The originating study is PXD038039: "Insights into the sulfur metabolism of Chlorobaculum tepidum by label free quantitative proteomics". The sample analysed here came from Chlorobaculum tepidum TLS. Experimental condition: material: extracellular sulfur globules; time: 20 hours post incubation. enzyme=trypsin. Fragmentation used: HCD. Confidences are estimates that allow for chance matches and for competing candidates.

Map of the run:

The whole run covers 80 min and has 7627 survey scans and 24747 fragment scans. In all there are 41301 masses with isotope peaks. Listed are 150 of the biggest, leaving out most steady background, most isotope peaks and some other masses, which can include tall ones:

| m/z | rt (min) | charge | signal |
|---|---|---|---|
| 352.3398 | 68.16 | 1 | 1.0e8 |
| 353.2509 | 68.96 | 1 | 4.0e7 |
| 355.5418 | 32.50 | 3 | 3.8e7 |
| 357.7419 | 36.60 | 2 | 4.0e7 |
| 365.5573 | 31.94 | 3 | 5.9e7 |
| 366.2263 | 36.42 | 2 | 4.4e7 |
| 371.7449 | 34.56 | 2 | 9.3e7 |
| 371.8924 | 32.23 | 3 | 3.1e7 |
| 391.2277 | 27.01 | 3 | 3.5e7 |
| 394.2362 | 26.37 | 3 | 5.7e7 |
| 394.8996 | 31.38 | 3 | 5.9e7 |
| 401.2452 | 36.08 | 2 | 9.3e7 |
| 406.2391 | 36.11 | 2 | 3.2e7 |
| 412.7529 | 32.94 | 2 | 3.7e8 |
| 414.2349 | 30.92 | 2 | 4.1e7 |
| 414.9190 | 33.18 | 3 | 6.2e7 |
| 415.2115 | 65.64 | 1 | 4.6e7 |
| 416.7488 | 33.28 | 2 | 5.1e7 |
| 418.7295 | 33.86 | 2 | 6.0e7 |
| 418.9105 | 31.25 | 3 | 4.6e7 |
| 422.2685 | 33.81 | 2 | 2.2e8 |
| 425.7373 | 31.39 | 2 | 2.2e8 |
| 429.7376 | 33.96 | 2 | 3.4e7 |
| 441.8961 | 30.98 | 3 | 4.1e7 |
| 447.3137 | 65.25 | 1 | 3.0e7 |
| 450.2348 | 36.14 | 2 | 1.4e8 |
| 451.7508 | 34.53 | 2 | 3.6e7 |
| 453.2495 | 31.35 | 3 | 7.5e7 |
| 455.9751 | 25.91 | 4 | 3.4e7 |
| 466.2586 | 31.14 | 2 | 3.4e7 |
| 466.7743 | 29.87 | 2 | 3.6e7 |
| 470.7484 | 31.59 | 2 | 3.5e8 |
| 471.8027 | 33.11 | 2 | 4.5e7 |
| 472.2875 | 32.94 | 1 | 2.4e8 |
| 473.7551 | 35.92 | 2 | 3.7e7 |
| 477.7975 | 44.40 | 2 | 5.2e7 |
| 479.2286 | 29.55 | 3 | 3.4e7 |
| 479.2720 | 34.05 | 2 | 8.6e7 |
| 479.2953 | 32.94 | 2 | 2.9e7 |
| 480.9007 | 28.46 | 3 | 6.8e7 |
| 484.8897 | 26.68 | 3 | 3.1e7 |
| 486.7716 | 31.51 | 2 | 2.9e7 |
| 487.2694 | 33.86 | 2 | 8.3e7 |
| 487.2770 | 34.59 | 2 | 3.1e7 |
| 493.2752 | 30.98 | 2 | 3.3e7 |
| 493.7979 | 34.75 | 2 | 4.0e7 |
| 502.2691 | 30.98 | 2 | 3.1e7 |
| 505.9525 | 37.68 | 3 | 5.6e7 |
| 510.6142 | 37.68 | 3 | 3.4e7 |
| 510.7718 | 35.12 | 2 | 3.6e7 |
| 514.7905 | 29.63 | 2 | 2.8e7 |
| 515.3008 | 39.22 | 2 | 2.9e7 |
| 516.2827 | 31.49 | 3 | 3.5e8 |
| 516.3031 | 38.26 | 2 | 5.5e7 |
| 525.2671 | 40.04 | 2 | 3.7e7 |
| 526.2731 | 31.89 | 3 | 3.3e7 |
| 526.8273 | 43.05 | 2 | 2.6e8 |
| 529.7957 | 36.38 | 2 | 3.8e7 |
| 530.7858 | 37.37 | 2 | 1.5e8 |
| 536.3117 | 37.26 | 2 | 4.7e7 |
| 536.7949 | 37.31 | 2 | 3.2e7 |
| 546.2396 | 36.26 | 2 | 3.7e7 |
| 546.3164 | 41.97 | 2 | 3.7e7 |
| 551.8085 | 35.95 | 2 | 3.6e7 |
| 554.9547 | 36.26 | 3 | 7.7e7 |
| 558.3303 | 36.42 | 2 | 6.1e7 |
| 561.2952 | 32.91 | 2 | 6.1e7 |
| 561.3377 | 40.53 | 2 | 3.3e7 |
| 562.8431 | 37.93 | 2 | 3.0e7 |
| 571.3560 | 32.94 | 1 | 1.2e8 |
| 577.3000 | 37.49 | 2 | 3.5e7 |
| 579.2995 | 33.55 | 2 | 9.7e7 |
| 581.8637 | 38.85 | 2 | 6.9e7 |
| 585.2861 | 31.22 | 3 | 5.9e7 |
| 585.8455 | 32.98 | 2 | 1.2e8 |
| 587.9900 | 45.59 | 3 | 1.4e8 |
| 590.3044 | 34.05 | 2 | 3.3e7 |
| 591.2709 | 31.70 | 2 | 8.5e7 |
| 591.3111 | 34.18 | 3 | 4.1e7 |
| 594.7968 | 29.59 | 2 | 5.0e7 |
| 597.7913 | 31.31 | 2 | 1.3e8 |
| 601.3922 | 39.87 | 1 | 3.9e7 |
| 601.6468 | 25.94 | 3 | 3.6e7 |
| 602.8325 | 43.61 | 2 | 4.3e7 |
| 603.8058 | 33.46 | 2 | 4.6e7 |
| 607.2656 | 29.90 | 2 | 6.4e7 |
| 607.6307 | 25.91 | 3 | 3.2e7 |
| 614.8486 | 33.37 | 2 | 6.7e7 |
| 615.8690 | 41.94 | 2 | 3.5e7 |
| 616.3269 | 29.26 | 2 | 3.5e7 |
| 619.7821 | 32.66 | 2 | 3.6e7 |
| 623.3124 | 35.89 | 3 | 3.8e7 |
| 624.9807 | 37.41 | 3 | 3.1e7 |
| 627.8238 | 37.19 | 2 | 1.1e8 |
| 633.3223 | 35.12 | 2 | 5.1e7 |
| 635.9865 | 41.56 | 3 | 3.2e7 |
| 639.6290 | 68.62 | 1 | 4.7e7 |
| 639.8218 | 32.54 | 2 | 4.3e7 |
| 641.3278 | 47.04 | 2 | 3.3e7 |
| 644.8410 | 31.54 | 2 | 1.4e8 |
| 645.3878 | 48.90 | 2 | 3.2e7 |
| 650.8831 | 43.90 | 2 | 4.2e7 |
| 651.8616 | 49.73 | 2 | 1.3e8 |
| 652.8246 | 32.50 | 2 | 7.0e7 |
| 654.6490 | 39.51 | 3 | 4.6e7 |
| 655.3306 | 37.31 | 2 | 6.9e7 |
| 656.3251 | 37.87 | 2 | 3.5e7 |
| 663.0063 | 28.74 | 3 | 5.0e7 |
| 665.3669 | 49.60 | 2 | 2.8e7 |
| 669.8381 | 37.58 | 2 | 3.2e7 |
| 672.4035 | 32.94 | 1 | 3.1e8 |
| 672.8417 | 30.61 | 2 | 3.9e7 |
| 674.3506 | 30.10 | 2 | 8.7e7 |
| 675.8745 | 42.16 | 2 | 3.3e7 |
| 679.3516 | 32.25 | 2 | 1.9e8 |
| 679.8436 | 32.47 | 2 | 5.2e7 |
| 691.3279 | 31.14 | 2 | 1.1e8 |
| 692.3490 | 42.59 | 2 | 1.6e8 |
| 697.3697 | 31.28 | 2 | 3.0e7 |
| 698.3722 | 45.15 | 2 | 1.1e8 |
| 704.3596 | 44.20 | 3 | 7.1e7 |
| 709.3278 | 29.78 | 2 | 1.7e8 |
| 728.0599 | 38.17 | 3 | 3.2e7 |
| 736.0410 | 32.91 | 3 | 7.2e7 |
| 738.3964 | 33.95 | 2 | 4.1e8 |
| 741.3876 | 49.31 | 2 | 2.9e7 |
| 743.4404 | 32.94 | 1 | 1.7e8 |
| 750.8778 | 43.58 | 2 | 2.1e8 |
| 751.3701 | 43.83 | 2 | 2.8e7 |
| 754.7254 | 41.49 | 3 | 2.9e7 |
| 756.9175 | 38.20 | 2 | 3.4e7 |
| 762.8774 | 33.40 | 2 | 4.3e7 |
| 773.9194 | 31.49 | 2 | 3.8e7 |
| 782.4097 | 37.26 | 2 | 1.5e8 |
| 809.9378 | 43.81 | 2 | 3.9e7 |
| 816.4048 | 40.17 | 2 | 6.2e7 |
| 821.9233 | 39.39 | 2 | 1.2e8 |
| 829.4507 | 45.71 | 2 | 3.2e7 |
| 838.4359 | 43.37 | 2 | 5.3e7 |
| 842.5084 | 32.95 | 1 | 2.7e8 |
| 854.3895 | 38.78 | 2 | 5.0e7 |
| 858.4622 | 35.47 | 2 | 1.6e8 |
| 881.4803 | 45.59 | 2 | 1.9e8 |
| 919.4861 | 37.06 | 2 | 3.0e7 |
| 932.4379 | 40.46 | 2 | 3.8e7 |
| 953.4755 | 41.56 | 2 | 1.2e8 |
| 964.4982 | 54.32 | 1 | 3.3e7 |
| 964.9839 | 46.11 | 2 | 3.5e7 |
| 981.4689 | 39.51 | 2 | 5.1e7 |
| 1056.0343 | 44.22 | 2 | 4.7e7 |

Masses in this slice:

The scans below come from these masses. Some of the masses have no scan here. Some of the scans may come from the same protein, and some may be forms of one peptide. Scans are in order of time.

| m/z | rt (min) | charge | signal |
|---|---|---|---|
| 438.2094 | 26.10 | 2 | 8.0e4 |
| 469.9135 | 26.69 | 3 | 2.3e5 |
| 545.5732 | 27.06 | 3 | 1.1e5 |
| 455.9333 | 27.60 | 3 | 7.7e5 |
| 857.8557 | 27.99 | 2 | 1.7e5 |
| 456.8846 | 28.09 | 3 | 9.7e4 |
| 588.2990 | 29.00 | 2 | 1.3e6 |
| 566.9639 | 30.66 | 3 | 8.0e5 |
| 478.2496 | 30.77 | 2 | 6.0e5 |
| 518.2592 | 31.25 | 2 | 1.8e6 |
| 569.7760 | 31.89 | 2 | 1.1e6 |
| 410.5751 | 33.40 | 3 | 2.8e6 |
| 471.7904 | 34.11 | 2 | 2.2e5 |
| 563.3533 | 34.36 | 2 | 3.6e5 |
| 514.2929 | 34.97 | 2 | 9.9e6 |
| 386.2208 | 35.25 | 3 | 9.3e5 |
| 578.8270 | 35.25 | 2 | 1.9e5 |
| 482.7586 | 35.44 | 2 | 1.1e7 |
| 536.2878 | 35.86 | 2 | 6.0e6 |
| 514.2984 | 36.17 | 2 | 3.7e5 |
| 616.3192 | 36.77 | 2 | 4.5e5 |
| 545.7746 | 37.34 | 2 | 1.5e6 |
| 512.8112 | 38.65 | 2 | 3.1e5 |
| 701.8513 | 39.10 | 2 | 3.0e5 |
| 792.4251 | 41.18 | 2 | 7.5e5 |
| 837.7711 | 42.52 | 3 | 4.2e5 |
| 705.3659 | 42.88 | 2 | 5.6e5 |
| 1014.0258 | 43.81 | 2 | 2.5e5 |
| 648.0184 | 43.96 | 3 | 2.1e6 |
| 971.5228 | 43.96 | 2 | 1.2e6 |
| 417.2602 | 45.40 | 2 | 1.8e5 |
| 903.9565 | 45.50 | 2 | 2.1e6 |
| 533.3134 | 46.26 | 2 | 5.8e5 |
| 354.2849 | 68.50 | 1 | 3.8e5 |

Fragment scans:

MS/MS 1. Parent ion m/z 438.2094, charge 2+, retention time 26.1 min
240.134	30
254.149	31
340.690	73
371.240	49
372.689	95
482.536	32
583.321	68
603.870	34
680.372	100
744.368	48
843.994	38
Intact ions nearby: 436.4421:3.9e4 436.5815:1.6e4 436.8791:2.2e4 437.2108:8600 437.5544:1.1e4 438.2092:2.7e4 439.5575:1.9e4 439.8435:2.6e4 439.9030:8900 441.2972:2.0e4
Ions assigned: 371.24 y_3+, 744.37 y_6+, 372.69 y_6++, 583.32 y_5-CH4SO+, 680.37 y_6-CH4SO+, 340.69 y_6-CH4SO++
Suggested sequence: MPEM[Oxidation]PVR
Estimated confidence: 90%
Alternatives: nothing close

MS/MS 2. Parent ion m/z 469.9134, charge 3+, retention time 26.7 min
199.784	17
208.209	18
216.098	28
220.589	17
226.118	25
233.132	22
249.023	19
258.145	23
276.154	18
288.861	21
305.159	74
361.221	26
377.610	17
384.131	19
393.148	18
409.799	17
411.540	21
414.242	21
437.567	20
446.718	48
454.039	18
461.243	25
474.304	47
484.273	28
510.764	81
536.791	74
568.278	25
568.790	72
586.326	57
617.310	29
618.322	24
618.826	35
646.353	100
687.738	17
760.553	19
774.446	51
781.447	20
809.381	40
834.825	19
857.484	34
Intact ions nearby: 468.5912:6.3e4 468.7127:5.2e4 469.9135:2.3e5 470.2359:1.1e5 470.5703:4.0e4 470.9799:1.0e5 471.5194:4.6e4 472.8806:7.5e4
Ions assigned: 361.22 y_3+, 474.30 y_4+, 646.35 y_6+, 774.45 y_7+, 461.24 y_8++, 568.79 y_10++, 618.32 y_11++, 617.31 b_12++, 857.48 y_8-CH4SO+, 536.79 y_10-CH4SO++, 586.33 y_11-CH4SO++, 258.15 internal-AVS, 618.83 y_11++ M+1
Suggested sequence: TAVSQM[Oxidation]KGDLSVR
Estimated confidence: 99%
Alternatives: nothing close

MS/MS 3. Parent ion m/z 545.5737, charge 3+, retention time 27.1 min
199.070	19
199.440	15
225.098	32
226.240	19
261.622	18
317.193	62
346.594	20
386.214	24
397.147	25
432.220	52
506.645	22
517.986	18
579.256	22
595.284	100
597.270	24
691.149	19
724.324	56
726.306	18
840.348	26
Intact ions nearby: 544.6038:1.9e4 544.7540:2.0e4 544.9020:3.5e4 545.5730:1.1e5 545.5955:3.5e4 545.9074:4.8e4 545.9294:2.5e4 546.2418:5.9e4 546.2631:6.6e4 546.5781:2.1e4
Ions assigned: 317.19 y_3+, 432.22 y_4+, 595.28 y_5+, 724.32 y_6+, 225.10 b_2+, 397.15 b_4+, 726.31 b_7+, 840.35 b_8+, 579.26 b_6-H2O+
Suggested sequence: SHGDLSENAEYDAAR
Estimated confidence: 99%
Alternatives: nothing close

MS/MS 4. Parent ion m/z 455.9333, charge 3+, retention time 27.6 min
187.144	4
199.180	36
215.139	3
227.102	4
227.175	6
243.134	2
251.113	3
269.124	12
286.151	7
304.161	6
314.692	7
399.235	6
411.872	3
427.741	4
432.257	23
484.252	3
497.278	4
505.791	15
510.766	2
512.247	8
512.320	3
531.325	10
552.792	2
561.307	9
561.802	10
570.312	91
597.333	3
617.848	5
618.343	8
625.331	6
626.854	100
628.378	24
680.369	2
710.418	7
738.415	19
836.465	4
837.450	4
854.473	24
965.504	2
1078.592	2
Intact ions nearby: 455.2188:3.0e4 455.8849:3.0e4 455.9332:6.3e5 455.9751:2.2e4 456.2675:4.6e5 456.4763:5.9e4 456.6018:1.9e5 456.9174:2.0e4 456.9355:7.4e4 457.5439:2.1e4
Ions assigned: 304.16 y_2+, 432.26 y_3+, 531.33 y_4+, 628.38 y_5+, 314.69 y_5++, 854.47 y_7+, 427.74 y_7++, 505.79 y_8++, 570.31 y_9++, 626.85 y_10++, 227.18 b_2+, 512.32 b_4+, 738.42 b_6+, 286.15 y_2-H2O+, 836.47 y_7-H2O+, 837.45 y_7-NH3+, 497.28 y_8-NH3++, 561.31 y_9-H2O++, 561.80 y_9-NH3++, 617.85 y_10-H2O++, 618.34 y_10-NH3++, 199.18 a_2+, 710.42 a_6+, 215.14 internal-IE-CO, 227.10 internal-PE, 243.13 internal-IE, 399.24 internal-IER, 512.25 internal-ERPE
Suggested sequence: LIERPEPVKER
Estimated confidence: 99%
Alternatives: nothing close

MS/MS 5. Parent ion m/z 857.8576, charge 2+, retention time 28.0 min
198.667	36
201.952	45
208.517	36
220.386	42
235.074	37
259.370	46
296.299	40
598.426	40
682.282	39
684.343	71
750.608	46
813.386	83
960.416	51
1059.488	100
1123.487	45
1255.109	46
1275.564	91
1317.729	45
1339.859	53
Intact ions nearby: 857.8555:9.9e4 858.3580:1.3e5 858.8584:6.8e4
Ions assigned: -
Suggested sequence: unidentified

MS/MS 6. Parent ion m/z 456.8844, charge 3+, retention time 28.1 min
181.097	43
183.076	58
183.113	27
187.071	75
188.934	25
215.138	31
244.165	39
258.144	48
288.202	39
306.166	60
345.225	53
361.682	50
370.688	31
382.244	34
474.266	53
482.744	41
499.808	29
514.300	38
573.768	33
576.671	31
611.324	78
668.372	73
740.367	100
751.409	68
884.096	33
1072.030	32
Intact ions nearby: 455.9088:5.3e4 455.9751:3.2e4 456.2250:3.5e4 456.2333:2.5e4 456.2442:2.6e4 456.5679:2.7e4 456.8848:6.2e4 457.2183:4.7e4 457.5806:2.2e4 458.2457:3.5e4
Ions assigned: 288.20 y_2+, 345.23 y_3+, 474.27 y_4+, 611.32 y_5+, 306.17 y_5++, 740.37 y_6+, 370.69 y_6++, 361.68 y_6-H2O++, 482.74 y_8-H2O++, 183.08 b_2-H2O+, 187.07 internal-GE
Suggested sequence: EAGEEIEHEGIR
Estimated confidence: 90%
Alternatives: nothing close

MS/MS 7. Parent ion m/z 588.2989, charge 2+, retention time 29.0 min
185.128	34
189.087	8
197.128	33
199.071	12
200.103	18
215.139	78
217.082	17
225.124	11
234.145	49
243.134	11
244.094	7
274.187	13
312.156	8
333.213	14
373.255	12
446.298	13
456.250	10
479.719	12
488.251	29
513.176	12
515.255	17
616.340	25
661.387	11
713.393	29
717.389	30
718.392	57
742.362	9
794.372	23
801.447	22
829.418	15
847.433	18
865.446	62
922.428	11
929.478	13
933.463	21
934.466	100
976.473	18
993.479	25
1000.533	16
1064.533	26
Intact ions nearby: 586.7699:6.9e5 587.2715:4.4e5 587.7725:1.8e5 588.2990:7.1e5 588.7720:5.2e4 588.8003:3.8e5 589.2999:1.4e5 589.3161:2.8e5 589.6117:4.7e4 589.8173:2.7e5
Ions assigned: 274.19 y_2+, 373.26 y_3+, 616.34 y_5+, 717.39 y_6+, 933.46 y_8+, 243.13 b_2+, 225.12 b_2-H2O+, 312.16 b_3-H2O+, 215.14 a_2+
Suggested sequence: ELSETNEVVR
Estimated confidence: 99%
Alternatives: nothing close

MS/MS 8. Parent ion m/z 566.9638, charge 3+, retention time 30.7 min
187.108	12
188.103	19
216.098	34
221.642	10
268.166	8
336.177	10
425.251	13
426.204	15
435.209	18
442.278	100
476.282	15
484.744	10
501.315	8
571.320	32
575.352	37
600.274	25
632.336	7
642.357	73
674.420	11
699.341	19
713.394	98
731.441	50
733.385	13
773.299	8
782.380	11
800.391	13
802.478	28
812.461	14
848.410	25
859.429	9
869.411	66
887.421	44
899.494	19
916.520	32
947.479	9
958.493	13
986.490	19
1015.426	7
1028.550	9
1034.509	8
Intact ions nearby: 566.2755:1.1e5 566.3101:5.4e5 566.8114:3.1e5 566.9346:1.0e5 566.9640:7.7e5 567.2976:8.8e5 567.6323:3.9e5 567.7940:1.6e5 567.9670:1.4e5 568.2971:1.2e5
Ions assigned: 442.28 y_4+, 221.64 y_4++, 571.32 y_5+, 642.36 y_6+, 713.39 y_7+, 812.46 y_8+, 899.49 y_9+, 600.27 b_6+, 699.34 b_7+, 800.39 b_8+, 887.42 b_9+, 986.49 b_10+, 425.25 y_4-NH3+, 782.38 b_8-H2O+, 869.41 b_9-H2O+, 435.21 b_9-H2O++, 484.74 b_10-H2O++, 216.10 a_3+, 859.43 a_9+, 958.49 a_10+, 187.11 internal-SV, 268.17 internal-PAV
Suggested sequence: AGDRAEVTSVAAEPAVR
Estimated confidence: 99%
Alternatives: nothing close

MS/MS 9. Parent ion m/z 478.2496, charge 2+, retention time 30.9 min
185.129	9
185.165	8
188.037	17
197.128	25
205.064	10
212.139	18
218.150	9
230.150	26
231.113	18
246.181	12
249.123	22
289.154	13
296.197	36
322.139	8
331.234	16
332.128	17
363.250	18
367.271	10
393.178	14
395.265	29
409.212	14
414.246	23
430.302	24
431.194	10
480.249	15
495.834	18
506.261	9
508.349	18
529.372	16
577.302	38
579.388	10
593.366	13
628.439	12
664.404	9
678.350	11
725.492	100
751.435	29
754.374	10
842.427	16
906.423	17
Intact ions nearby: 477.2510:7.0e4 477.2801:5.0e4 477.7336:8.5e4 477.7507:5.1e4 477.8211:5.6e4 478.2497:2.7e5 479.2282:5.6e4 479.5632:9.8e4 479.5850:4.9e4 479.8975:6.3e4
Ions assigned: 246.18 y_2+, 430.30 y_4+, 593.37 y_5+, 664.40 y_6+, 751.44 y_7+, 205.06 b_2+
Suggested sequence: GM[Oxidation]SAYAIVK
Estimated confidence: 90%
Alternatives: nothing close
Probable co-eluting peptide: TKPVVVLAK (2+), giving 218.15 y_2+, 230.15 b_2+, 331.23 y_3+, 529.37 y_5+, 628.44 y_6+, 725.49 y_7+

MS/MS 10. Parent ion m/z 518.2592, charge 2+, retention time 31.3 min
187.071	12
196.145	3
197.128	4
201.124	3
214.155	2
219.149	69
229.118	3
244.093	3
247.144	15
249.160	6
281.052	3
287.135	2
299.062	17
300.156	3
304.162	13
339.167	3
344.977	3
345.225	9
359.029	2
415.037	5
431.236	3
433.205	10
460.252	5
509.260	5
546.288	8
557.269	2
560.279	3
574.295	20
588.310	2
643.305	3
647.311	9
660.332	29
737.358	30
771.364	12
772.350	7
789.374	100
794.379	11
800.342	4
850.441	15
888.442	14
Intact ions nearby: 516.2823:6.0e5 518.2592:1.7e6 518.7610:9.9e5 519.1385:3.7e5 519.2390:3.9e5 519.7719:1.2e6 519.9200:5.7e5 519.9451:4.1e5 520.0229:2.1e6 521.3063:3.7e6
Ions assigned: 304.16 y_2+, 433.21 y_3+, 546.29 y_4+, 660.33 y_5+, 789.37 y_6+, 888.44 y_7+, 247.14 b_2+, 287.14 y_2-NH3+, 643.31 y_5-NH3+, 771.36 y_6-H2O+, 772.35 y_6-NH3+, 219.15 a_2+, 201.12 internal-VE-CO, 229.12 internal-VE, 244.09 internal-EN
Suggested sequence: FVENLEER
Estimated confidence: 99%
Alternatives: nothing close

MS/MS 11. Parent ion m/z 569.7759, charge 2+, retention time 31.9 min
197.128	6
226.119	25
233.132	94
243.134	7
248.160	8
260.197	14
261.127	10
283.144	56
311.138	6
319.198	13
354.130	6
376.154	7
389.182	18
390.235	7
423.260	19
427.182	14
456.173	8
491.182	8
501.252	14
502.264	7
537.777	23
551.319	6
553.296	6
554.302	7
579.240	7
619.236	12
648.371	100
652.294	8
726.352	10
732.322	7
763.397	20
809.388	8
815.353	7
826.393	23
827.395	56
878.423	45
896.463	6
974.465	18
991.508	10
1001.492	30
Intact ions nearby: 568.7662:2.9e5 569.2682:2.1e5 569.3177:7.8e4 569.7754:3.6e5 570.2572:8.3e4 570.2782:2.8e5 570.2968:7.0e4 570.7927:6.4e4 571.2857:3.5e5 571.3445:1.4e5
Ions assigned: 260.20 y_2+, 423.26 y_3+, 551.32 y_4+, 648.37 y_5+, 763.40 y_6+, 878.42 y_7+, 991.51 y_8+, 261.13 b_2+, 376.15 b_3+, 491.18 b_4+, 197.13 b_2-CH4SO+, 427.18 b_4-CH4SO+, 652.29 b_6-CH4SO+, 815.35 b_7-CH4SO+, 233.13 a_2+, 537.78 precursor-CH4SO++, 226.12 internal-PQ, 389.18 internal-PQY, 456.17 internal-DDPQ, 502.26 internal-PQYL
Suggested sequence: M[Oxidation]IDDPQYLK
Estimated confidence: 99%
Alternatives: nothing close
Probable co-eluting peptide: YFGTDYAATK (2+), giving 248.16 y_2+, 311.14 b_2+, 319.20 y_3+, 390.24 y_4+, 553.30 y_5+, 826.39 y_8+

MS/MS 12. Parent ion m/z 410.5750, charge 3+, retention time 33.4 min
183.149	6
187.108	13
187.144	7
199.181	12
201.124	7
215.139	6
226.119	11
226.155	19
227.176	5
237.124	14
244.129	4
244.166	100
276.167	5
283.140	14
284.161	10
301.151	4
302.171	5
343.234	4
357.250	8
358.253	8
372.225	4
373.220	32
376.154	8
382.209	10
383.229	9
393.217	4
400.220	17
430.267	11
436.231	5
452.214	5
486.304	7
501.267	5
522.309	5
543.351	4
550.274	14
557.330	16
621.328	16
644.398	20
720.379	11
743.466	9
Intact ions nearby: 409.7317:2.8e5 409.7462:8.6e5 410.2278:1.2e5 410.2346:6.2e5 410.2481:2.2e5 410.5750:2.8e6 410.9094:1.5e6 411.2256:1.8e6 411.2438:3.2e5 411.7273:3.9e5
Ions assigned: 244.17 y_2+, 343.23 y_3+, 430.27 y_4+, 543.35 y_5+, 644.40 y_6+, 743.47 y_7+, 522.31 y_10++, 187.11 b_2+, 244.13 b_3+, 226.16 y_2-H2O+, 226.12 b_3-H2O+, 284.16 internal-SVP, 301.15 internal-GDK, 302.17 internal-TIS, 400.22 internal-VGDK
Suggested sequence: SVGDKVTISVPK
Estimated confidence: 99%
Alternatives: nothing close

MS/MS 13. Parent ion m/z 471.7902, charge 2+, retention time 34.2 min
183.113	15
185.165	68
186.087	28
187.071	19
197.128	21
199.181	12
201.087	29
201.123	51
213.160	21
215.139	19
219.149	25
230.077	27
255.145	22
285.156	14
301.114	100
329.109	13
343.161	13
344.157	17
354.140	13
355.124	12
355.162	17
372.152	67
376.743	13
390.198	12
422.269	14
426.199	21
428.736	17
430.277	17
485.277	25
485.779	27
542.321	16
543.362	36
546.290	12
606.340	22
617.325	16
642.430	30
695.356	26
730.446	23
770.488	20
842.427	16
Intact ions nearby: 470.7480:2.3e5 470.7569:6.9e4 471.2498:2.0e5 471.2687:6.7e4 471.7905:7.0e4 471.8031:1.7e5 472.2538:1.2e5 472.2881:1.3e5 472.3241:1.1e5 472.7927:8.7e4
Ions assigned: 430.28 y_4+, 543.36 y_5+, 642.43 y_6+, 770.49 y_7+
Suggested sequence: TAQVLLAAR
Estimated confidence: 90%
Alternatives: nothing close

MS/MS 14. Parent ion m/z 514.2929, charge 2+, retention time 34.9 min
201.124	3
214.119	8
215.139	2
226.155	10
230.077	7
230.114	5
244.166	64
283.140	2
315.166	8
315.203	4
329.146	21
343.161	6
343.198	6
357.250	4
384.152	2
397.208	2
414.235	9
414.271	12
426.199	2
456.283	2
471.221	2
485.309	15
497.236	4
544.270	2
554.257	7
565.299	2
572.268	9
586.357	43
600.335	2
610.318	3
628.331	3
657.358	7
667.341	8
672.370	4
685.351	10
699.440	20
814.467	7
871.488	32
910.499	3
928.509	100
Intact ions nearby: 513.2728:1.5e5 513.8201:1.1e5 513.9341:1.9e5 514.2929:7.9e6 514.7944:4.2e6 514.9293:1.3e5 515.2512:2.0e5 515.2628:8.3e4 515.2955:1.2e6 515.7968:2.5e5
Ions assigned: 244.17 y_2+, 357.25 y_3+, 414.27 y_4+, 485.31 y_5+, 586.36 y_6+, 699.44 y_7+, 814.47 y_8+, 871.49 y_9+, 928.51 y_10+, 214.12 b_3+, 329.15 b_4+, 226.16 y_2-H2O+, 910.50 y_10-H2O+, 215.14 internal-IT, 230.08 internal-GGD, 230.11 internal-TAG, 343.16 internal-GGDI, 343.20 internal-ITAG
Suggested sequence: VGGDITAGLPK
Estimated confidence: 99%
Alternatives: nothing close

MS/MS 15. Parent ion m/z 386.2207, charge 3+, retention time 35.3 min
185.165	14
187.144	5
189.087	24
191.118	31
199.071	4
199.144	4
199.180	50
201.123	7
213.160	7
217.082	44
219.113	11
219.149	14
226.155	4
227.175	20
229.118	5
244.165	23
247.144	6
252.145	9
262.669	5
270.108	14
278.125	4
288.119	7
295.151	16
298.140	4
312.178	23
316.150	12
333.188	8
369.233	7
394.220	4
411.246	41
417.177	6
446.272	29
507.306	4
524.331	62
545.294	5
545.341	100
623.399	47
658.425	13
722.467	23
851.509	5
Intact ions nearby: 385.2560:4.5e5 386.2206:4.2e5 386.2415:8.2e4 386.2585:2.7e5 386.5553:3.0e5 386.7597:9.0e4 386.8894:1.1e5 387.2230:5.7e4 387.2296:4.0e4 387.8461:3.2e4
Ions assigned: 312.18 y_2+, 411.25 y_3+, 524.33 y_4+, 262.67 y_4++, 623.40 y_5+, 722.47 y_6+, 851.51 y_7+, 219.11 b_2+, 295.15 y_2-NH3+, 394.22 y_3-NH3+, 507.31 y_4-NH3+, 417.18 b_4-H2O+, 191.12 a_2+, 270.11 internal-ASE-H2O, 288.12 internal-ASE, 298.14 internal-SEV-H2O, 316.15 internal-SEV
Suggested sequence: FASEVVLVHR
Estimated confidence: 99%
Alternatives: nothing close
Probable co-eluting peptide: IIVLTGR (2+), giving 227.18 b_2+, 333.19 y_3+, 446.27 y_4+, 545.34 y_5+, 658.43 y_6+

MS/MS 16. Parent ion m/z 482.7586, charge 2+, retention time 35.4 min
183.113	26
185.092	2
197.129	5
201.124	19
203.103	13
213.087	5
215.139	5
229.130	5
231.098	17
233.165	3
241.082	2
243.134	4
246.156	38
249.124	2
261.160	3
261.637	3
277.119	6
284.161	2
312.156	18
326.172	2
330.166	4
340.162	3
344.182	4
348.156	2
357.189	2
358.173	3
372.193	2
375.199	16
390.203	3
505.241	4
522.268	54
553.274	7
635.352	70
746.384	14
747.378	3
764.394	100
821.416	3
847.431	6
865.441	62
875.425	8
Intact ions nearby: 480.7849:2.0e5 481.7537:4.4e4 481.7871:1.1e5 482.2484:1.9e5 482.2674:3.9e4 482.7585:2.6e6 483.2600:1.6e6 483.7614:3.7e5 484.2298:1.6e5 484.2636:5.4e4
Ions assigned: 246.16 y_2+, 375.20 y_3+, 522.27 y_4+, 261.64 y_4++, 635.35 y_5+, 764.39 y_6+, 865.44 y_7+, 201.12 b_2+, 330.17 b_3+, 229.13 y_2-NH3+, 357.19 y_3-H2O+, 358.17 y_3-NH3+, 505.24 y_4-NH3+, 746.38 y_6-H2O+, 847.43 y_7-H2O+, 183.11 b_2-H2O+, 312.16 b_3-H2O+, 203.10 internal-TE-CO, 213.09 internal-TE-H2O, 215.14 internal-EL-CO, 231.10 internal-TE, 233.17 internal-LF-CO, 243.13 internal-EL, 249.12 internal-FE-CO, 261.16 internal-LF, 277.12 internal-FE, 326.17 internal-TEL-H2O, 344.18 internal-TEL, 348.16 internal-FEA, 372.19 internal-ELF-H2O, 390.20 internal-ELF
Suggested sequence: VTELFEAR
Estimated confidence: 99%
Alternatives: nothing close

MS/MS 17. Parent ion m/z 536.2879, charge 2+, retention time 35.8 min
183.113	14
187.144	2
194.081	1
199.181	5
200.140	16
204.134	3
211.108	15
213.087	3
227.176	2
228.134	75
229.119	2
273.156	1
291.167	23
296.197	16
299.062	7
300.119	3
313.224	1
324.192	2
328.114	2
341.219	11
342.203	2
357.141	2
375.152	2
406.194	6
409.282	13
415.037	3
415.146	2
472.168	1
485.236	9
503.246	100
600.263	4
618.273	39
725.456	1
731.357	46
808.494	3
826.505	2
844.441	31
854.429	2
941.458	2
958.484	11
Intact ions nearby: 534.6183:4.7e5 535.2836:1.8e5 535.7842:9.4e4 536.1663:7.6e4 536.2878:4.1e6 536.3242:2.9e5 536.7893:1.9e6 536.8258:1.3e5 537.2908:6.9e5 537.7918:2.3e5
Ions assigned: 204.13 y_2+, 291.17 y_3+, 406.19 y_4+, 503.25 y_5+, 618.27 y_6+, 731.36 y_7+, 844.44 y_8+, 958.48 y_9+, 228.13 b_2+, 341.22 b_3+, 273.16 y_3-H2O+, 485.24 y_5-H2O+, 600.26 y_6-H2O+, 941.46 y_9-NH3+, 211.11 b_2-NH3+, 324.19 b_3-NH3+, 200.14 a_2+, 313.22 a_3+, 199.18 internal-II-CO, 213.09 internal-DP, 227.18 internal-II, 229.12 internal-ID, 300.12 internal-PDS, 328.11 internal-DPD, 342.20 internal-IID, 357.14 internal-PDSG, 415.15 internal-DPDS
Suggested sequence: LNIIDPDSGK
Estimated confidence: 99%
Alternatives: nothing close

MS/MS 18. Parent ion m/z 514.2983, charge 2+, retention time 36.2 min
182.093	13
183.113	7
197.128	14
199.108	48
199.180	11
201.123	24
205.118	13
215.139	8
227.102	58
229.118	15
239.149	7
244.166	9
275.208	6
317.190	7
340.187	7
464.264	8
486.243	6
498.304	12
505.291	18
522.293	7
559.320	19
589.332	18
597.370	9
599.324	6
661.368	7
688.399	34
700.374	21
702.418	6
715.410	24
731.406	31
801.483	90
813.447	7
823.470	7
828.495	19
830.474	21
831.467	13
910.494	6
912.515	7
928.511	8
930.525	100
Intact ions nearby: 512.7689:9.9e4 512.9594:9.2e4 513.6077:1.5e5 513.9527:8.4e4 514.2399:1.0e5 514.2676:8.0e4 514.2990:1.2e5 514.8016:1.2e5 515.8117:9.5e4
Ions assigned: 559.32 y_5+, 715.41 y_7+, 828.50 y_8+, 182.09 b_2-H2O+, 505.29 precursor-H2O++
Suggested sequence: QALGVEAALR
Estimated confidence: 90%
Alternatives: nothing close

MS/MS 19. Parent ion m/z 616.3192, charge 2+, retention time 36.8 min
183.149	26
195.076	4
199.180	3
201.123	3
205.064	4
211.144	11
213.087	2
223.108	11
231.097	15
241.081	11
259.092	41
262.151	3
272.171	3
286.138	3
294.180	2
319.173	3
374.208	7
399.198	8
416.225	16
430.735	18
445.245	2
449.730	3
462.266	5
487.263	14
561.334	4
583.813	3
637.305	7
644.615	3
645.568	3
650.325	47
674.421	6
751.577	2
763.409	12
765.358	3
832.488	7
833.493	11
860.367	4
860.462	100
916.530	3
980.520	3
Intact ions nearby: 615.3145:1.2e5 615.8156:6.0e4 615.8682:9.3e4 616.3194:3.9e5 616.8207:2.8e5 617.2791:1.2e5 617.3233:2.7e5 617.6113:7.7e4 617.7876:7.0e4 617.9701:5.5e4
Ions assigned: 262.15 y_2+, 319.17 y_3+, 416.23 y_4+, 487.26 y_5+, 650.33 y_6+, 763.41 y_7+, 860.46 y_8+, 430.74 y_8++, 259.09 b_2+, 399.20 y_4-NH3+, 241.08 b_2-H2O+, 231.10 a_2+, 183.15 internal-IP-CO, 211.14 internal-IP, 374.21 internal-PIY, 445.25 internal-PIYA
Suggested sequence: EEIPIYAPGSR
Estimated confidence: 99%
Alternatives: nothing close

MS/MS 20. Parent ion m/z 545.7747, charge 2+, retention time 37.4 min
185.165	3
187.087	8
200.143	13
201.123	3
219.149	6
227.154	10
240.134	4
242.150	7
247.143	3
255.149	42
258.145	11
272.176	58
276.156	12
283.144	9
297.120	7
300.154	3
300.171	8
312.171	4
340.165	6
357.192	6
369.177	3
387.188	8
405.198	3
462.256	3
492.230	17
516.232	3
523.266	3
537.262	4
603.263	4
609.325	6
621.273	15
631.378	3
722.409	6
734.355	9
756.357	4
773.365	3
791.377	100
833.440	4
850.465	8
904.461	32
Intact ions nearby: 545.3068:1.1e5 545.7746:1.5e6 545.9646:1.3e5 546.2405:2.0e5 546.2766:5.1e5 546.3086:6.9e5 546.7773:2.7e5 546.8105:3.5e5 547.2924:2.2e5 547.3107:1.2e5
Ions assigned: 276.16 y_2+, 405.20 y_3+, 492.23 y_4+, 621.27 y_5+, 734.36 y_6+, 791.38 y_7+, 904.46 y_8+, 300.17 b_2+, 357.19 b_3+, 258.15 y_2-H2O+, 387.19 y_3-H2O+, 603.26 y_5-H2O+, 773.37 y_7-H2O+, 272.18 a_2+, 537.26 precursor-NH3++, 300.15 internal-GIE
Suggested sequence: WLGIESEEK
Estimated confidence: 99%
Alternatives: nothing close

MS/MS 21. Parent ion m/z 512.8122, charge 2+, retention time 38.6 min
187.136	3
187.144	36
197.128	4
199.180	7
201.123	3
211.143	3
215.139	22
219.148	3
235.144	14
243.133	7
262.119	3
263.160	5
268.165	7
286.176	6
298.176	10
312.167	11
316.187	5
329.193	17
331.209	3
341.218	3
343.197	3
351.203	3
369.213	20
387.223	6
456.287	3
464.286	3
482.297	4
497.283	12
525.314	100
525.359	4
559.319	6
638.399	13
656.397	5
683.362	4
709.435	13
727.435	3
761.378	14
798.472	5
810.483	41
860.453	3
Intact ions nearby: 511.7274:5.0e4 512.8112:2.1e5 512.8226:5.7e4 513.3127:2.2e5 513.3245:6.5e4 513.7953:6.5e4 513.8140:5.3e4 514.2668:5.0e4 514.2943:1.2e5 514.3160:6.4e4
Ions assigned: 329.19 y_3+, 525.31 y_5+, 263.16 y_5++, 638.40 y_6+, 709.44 y_7+, 810.48 y_8+, 215.14 b_2+, 316.19 b_3+, 387.22 b_4+, 312.17 y_3-NH3+, 197.13 b_2-H2O+, 298.18 b_3-H2O+, 369.21 b_4-H2O+, 482.30 b_5-H2O+, 187.14 a_2+, 211.14 internal-LP, 268.17 internal-LTA-H2O, 286.18 internal-LTA, 351.20 internal-PVPG
Suggested sequence: TLTALPVPGR
Estimated confidence: 99%
Alternatives: nothing close

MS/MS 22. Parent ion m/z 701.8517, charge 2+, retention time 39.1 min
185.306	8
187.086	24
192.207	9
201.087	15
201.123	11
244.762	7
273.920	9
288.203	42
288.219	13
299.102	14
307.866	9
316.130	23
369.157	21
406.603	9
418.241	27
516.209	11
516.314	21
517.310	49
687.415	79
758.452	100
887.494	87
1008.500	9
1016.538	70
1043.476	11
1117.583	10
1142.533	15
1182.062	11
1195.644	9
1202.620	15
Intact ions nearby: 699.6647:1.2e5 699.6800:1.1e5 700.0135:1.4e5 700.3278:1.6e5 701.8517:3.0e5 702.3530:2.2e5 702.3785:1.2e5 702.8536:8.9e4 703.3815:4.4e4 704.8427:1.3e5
Ions assigned: 418.24 y_4+, 517.31 y_5+, 687.42 y_7+, 758.45 y_8+, 887.49 y_9+, 1016.54 y_10+, 1202.62 y_11+, 201.09 b_2+, 516.21 b_4+, 369.16 b_3-H2O+, 316.13 internal-WE
Suggested sequence: EAWEEAGIVGSVR
Estimated confidence: 99%
Alternatives: nothing close

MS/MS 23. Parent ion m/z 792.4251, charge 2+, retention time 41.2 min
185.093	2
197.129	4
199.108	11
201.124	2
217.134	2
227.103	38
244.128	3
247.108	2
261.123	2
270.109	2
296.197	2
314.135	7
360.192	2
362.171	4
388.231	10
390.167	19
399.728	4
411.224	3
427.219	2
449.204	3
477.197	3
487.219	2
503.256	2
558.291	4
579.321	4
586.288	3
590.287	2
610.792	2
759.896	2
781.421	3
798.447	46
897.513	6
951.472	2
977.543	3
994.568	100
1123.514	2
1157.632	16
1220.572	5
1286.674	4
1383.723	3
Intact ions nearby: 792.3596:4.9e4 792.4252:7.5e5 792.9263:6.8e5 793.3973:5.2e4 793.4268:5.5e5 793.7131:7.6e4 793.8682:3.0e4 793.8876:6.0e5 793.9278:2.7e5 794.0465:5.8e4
Ions assigned: 388.23 y_3+, 503.26 y_4+, 798.45 y_7+, 399.73 y_7++, 897.51 y_8+, 994.57 y_9+, 1157.63 y_10+, 579.32 y_10++, 1286.67 y_11+, 1383.72 y_12+, 201.12 b_2+, 427.22 b_4+, 590.29 b_5+, 781.42 y_7-NH3+, 977.54 y_9-NH3+, 185.09 internal-SP, 197.13 internal-PV, 199.11 internal-PE-CO, 227.10 internal-PE, 261.12 internal-YP, 296.20 internal-VPV, 314.14 internal-SPE, 360.19 internal-YPV, 390.17 internal-PEY, 411.22 internal-PVVD, 477.20 internal-SPEY, 487.22 internal-PEYP, 586.29 internal-PEYPV
Suggested sequence: ISPEYPVPVVDVNR
Estimated confidence: 99%
Alternatives: nothing close

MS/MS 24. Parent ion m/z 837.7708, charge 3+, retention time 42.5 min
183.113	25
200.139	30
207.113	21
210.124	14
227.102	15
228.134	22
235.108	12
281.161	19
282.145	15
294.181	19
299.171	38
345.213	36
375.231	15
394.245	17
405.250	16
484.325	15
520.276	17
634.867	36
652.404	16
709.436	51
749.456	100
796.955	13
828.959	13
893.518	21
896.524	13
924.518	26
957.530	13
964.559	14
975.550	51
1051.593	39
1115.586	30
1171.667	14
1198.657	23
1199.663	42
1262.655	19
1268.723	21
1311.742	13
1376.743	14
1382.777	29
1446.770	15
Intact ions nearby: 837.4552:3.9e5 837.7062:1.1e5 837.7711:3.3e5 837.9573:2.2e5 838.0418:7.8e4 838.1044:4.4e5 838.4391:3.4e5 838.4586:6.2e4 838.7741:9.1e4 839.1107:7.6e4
Ions assigned: 345.21 y_3+, 652.40 y_6+, 749.46 y_7+, 375.23 y_7++, 975.55 y_9+, 1171.67 y_11+, 1268.72 y_12+, 634.87 y_12++, 294.18 internal-PPV, 405.25 internal-PPPL, 520.28 internal-PPVPE
Suggested sequence: TASSPESGTAPSGLPPVPEPPPLPTK
Estimated confidence: 60%
Alternatives: nothing close

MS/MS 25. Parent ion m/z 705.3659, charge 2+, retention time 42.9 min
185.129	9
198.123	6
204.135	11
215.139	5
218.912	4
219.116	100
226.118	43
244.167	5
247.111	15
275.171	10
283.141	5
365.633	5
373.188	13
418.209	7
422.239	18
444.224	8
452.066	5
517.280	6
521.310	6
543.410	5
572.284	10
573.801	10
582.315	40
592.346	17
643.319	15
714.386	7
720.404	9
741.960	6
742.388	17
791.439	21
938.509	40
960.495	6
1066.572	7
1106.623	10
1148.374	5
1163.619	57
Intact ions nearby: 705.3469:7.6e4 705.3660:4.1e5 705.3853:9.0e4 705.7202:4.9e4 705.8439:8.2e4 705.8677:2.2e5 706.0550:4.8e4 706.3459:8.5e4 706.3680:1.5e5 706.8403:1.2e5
Ions assigned: -
Suggested sequence: unassigned

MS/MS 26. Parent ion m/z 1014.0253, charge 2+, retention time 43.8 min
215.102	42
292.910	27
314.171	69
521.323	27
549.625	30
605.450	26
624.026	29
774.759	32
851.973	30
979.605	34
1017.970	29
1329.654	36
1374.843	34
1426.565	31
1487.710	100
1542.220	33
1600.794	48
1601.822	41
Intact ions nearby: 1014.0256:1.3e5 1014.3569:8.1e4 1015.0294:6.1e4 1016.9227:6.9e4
Ions assigned: 1329.65 y_13+, 1487.71 y_15+, 1600.79 y_16+, 215.10 b_2+, 314.17 b_3+
Suggested sequence: DVVIIGTGP[Oxidation]AGYTSAIYTGR
Estimated confidence: 30%
Alternatives: nothing close

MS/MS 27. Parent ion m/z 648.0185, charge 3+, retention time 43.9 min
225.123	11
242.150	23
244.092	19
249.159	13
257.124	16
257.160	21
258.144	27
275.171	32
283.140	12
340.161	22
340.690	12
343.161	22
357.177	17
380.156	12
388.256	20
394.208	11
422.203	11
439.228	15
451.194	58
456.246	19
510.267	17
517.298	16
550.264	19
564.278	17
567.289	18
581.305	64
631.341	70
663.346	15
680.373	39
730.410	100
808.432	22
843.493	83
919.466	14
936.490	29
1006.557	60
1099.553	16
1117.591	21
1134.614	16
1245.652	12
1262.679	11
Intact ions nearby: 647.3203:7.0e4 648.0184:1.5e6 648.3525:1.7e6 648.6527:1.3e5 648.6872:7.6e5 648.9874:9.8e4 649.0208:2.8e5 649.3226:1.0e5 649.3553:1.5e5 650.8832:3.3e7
Ions assigned: 275.17 y_2+, 388.26 y_3+, 517.30 y_4+, 631.34 y_5+, 730.41 y_6+, 843.49 y_7+, 1006.56 y_8+, 1134.61 y_9+, 1262.68 y_10+, 242.15 b_2+, 510.27 b_5+, 581.31 b_6+, 680.37 b_7+, 808.43 b_8+, 936.49 b_9+, 1099.55 b_10+, 257.16 y_2-H2O+, 258.14 y_2-NH3+, 1117.59 y_9-NH3+, 1245.65 y_10-NH3+, 225.12 b_2-NH3+, 564.28 b_6-NH3+, 663.35 b_7-NH3+, 919.47 b_9-NH3+, 244.09 internal-NE, 257.12 internal-QQ, 283.14 internal-QGP, 340.16 internal-GPNA, 343.16 internal-VNE, 357.18 internal-NEI, 456.25 internal-LVNE
Suggested sequence: IQGPNAVQQYLVNEIQK
Estimated confidence: 99%
Alternatives: nothing close

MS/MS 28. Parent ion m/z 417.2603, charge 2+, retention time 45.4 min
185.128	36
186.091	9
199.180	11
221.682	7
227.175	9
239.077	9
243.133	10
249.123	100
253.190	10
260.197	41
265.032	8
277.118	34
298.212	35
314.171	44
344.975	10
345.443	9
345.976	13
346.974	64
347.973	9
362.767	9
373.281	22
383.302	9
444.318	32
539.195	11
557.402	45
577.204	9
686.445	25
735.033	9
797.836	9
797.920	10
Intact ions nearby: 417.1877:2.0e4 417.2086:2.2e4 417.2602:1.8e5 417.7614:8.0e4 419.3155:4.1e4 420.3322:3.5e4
Ions assigned: 260.20 y_2+, 373.28 y_3+, 444.32 y_4+, 557.40 y_5+, 686.45 y_6+, 277.12 b_2+, 249.12 a_2+, 185.13 internal-LA, 199.18 internal-LL-CO, 227.18 internal-LL, 243.13 internal-EL, 298.21 internal-LAL, 314.17 internal-ELA
Suggested sequence: FELALLK
Estimated confidence: 99%
Alternatives: nothing close

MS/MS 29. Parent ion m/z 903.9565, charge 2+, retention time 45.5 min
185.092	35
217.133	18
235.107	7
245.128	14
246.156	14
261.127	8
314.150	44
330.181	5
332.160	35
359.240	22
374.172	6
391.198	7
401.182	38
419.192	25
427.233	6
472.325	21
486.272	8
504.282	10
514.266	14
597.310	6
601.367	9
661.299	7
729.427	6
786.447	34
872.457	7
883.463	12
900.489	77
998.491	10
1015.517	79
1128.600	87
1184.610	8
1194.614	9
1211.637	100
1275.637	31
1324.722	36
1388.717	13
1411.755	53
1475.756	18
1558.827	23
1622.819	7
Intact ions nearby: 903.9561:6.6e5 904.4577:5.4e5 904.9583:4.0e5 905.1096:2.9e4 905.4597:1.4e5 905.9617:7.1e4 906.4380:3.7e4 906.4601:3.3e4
Ions assigned: 246.16 y_2+, 359.24 y_3+, 472.33 y_4+, 601.37 y_5+, 729.43 y_6+, 786.45 y_7+, 900.49 y_8+, 1015.52 y_9+, 1128.60 y_10+, 1275.64 y_11+, 1388.72 y_12+, 1475.76 y_13+, 1622.82 y_14+, 185.09 b_2+, 332.16 b_3+, 419.19 b_4+, 883.46 y_8-NH3+, 998.49 y_9-NH3+, 1211.64 y_11-CH4SO+, 1324.72 y_12-CH4SO+, 1411.76 y_13-CH4SO+, 1558.83 y_14-CH4SO+, 314.15 b_3-H2O+, 401.18 b_4-H2O+, 514.27 b_5-H2O+, 661.30 b_6-H2O+, 391.20 a_4+, 217.13 internal-PF-CO, 235.11 internal-FS, 245.13 internal-PF, 261.13 internal-LM[Oxidation]
Suggested sequence: SPFSLM[Oxidation]LDNGQEILAR
Estimated confidence: 99%
Alternatives: nothing close

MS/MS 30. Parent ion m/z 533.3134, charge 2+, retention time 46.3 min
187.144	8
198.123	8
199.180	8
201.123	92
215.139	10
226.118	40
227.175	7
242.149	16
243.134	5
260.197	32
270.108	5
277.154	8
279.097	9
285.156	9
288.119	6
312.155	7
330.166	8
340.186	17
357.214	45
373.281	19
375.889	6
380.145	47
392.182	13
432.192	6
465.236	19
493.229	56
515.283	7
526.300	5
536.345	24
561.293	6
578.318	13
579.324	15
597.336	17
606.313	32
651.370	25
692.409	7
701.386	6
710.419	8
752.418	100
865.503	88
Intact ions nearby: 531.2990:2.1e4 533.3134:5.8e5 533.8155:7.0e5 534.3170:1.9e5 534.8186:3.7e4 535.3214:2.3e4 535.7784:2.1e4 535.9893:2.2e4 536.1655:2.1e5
Ions assigned: 260.20 y_2+, 373.28 y_3+, 536.35 y_4+, 651.37 y_5+, 752.42 y_6+, 865.50 y_7+, 201.12 b_2+, 187.14 internal-IT-CO, 199.18 internal-LI-CO, 215.14 internal-IT, 227.18 internal-LI, 277.15 internal-YL, 279.10 internal-DY, 312.16 internal-ITD-H2O, 330.17 internal-ITD, 380.15 internal-TDY, 392.18 internal-DYL, 493.23 internal-ITDY
Suggested sequence: SLITDYLIK
Estimated confidence: 99%
Alternatives: nothing close
Probable co-eluting peptide: LAGAGVQIPQI (2+), giving 242.15 b_3+, 357.21 y_3+, 597.34 b_7+, 710.42 b_8+

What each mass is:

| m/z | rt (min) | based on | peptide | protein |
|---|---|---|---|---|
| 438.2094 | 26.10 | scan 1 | MPEM[Oxidation]PVR | nuoA |
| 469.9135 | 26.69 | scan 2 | TAVSQM[Oxidation]KGDLSVR | mnmE |
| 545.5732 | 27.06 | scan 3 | SHGDLSENAEYDAAR | greA |
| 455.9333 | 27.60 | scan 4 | LIERPEPVKER | dnaZX |
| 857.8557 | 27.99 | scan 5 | unassigned | - |
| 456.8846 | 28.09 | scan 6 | EAGEEIEHEGIR | mnmE |
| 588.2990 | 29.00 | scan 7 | ELSETNEVVR | dnaZX |
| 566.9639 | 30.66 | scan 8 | AGDRAEVTSVAAEPAVR | feoA-2 |
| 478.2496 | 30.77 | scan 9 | GM[Oxidation]SAYAIVK | modE |
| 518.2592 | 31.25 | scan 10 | FVENLEER | modE |
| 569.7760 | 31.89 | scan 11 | M[Oxidation]IDDPQYLK | dnaZX |
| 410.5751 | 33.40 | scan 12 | SVGDKVTISVPK | greA |
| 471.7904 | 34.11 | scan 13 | TAQVLLAAR | cobS |
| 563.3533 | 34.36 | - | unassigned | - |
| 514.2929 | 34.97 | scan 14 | VGGDITAGLPK | rpoC |
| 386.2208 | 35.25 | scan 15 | FASEVVLVHR | trxB |
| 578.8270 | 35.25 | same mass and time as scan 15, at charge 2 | FASEVVLVHR | trxB |
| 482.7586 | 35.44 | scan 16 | VTELFEAR | rpoC |
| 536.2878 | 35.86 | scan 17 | LNIIDPDSGK | rpoC |
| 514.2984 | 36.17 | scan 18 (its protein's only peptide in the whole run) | QALGVEAALR | coproporphyrin ferrochelatase (Q8KEC6) (rests on one peptide) |
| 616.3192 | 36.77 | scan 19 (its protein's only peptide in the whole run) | EEIPIYAPGSR | pyrE (rests on one peptide) |
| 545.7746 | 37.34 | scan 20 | WLGIESEEK | trxB |
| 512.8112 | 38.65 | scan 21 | TLTALPVPGR | cobS |
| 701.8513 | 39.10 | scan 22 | EAWEEAGIVGSVR | Nudix/MutT family protein (Q8KEG0) |
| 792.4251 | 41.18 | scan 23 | ISPEYPVPVVDVNR | Carbohydrate kinase, PfkB family (Q8KD86) |
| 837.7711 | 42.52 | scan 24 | TASSPESGTAPSGLPPVPEPPPLPTK (uncertain) | dnaZX, if the peptide is right |
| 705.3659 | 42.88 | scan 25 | unassigned | - |
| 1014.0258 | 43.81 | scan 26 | DVVIIGTGP[Oxidation]AGYTSAIYTGR (only a guess) | trxB, if the peptide is right |
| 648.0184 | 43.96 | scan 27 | IQGPNAVQQYLVNEIQK | rpoC |
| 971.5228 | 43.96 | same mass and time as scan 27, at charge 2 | IQGPNAVQQYLVNEIQK | rpoC |
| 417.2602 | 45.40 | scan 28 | FELALLK | dnaZX |
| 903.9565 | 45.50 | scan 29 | SPFSLM[Oxidation]LDNGQEILAR | trxB |
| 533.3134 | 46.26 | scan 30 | SLITDYLIK | Nudix/MutT family protein (Q8KEG0) |
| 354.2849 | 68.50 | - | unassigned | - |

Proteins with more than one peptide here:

- Scans 2 and 6: 2 peptides of tRNA modification GTPase MnmE (mnmE, Q8KAS1). These scans cover residues 157-169 and 290-301 of its 473 residues.
- Scans 3 and 12: 2 peptides of Transcription elongation factor GreA (greA, Q8KCH5). These scans cover residues 39-53 and 135-146 of its 159 residues.
- Scans 4, 7, 11 and 28: 4 peptides of DNA polymerase III subunit gamma/tau (dnaZX, Q8KCT6). These scans cover residues 67-75, 316-326, 363-369 and 599-608 of its 620 residues. Scan 24 may belong here too.
- Scans 9 and 10: 2 peptides of Molybdenum transport protein ModE (modE, Q8KC82). These scans cover residues 106-113 and 180-188 of its 269 residues.
- Scans 13 and 21: 2 peptides of Adenosylcobinamide-GDP ribazoletransferase (cobS, Q8KDU6). These scans cover residues 11-20 and 144-152 of its 254 residues.
- Scans 14, 16, 17 and 27: 4 peptides of DNA-directed RNA polymerase subunit beta' (rpoC, Q8KG14). These scans cover residues 1046-1055, 1188-1206 and 1280-1296 of its 1490 residues.
- Scans 15, 20 and 29: 3 peptides of Thioredoxin reductase (trxB, Q8KE48). These scans cover residues 92-107, 119-127 and 168-177 of its 311 residues. Scan 26 may belong here too.
- Scans 22 and 30: 2 peptides of Nudix/MutT family protein (CT0729, Q8KEG0). These scans cover residues 53-65 and 124-132 of its 136 residues.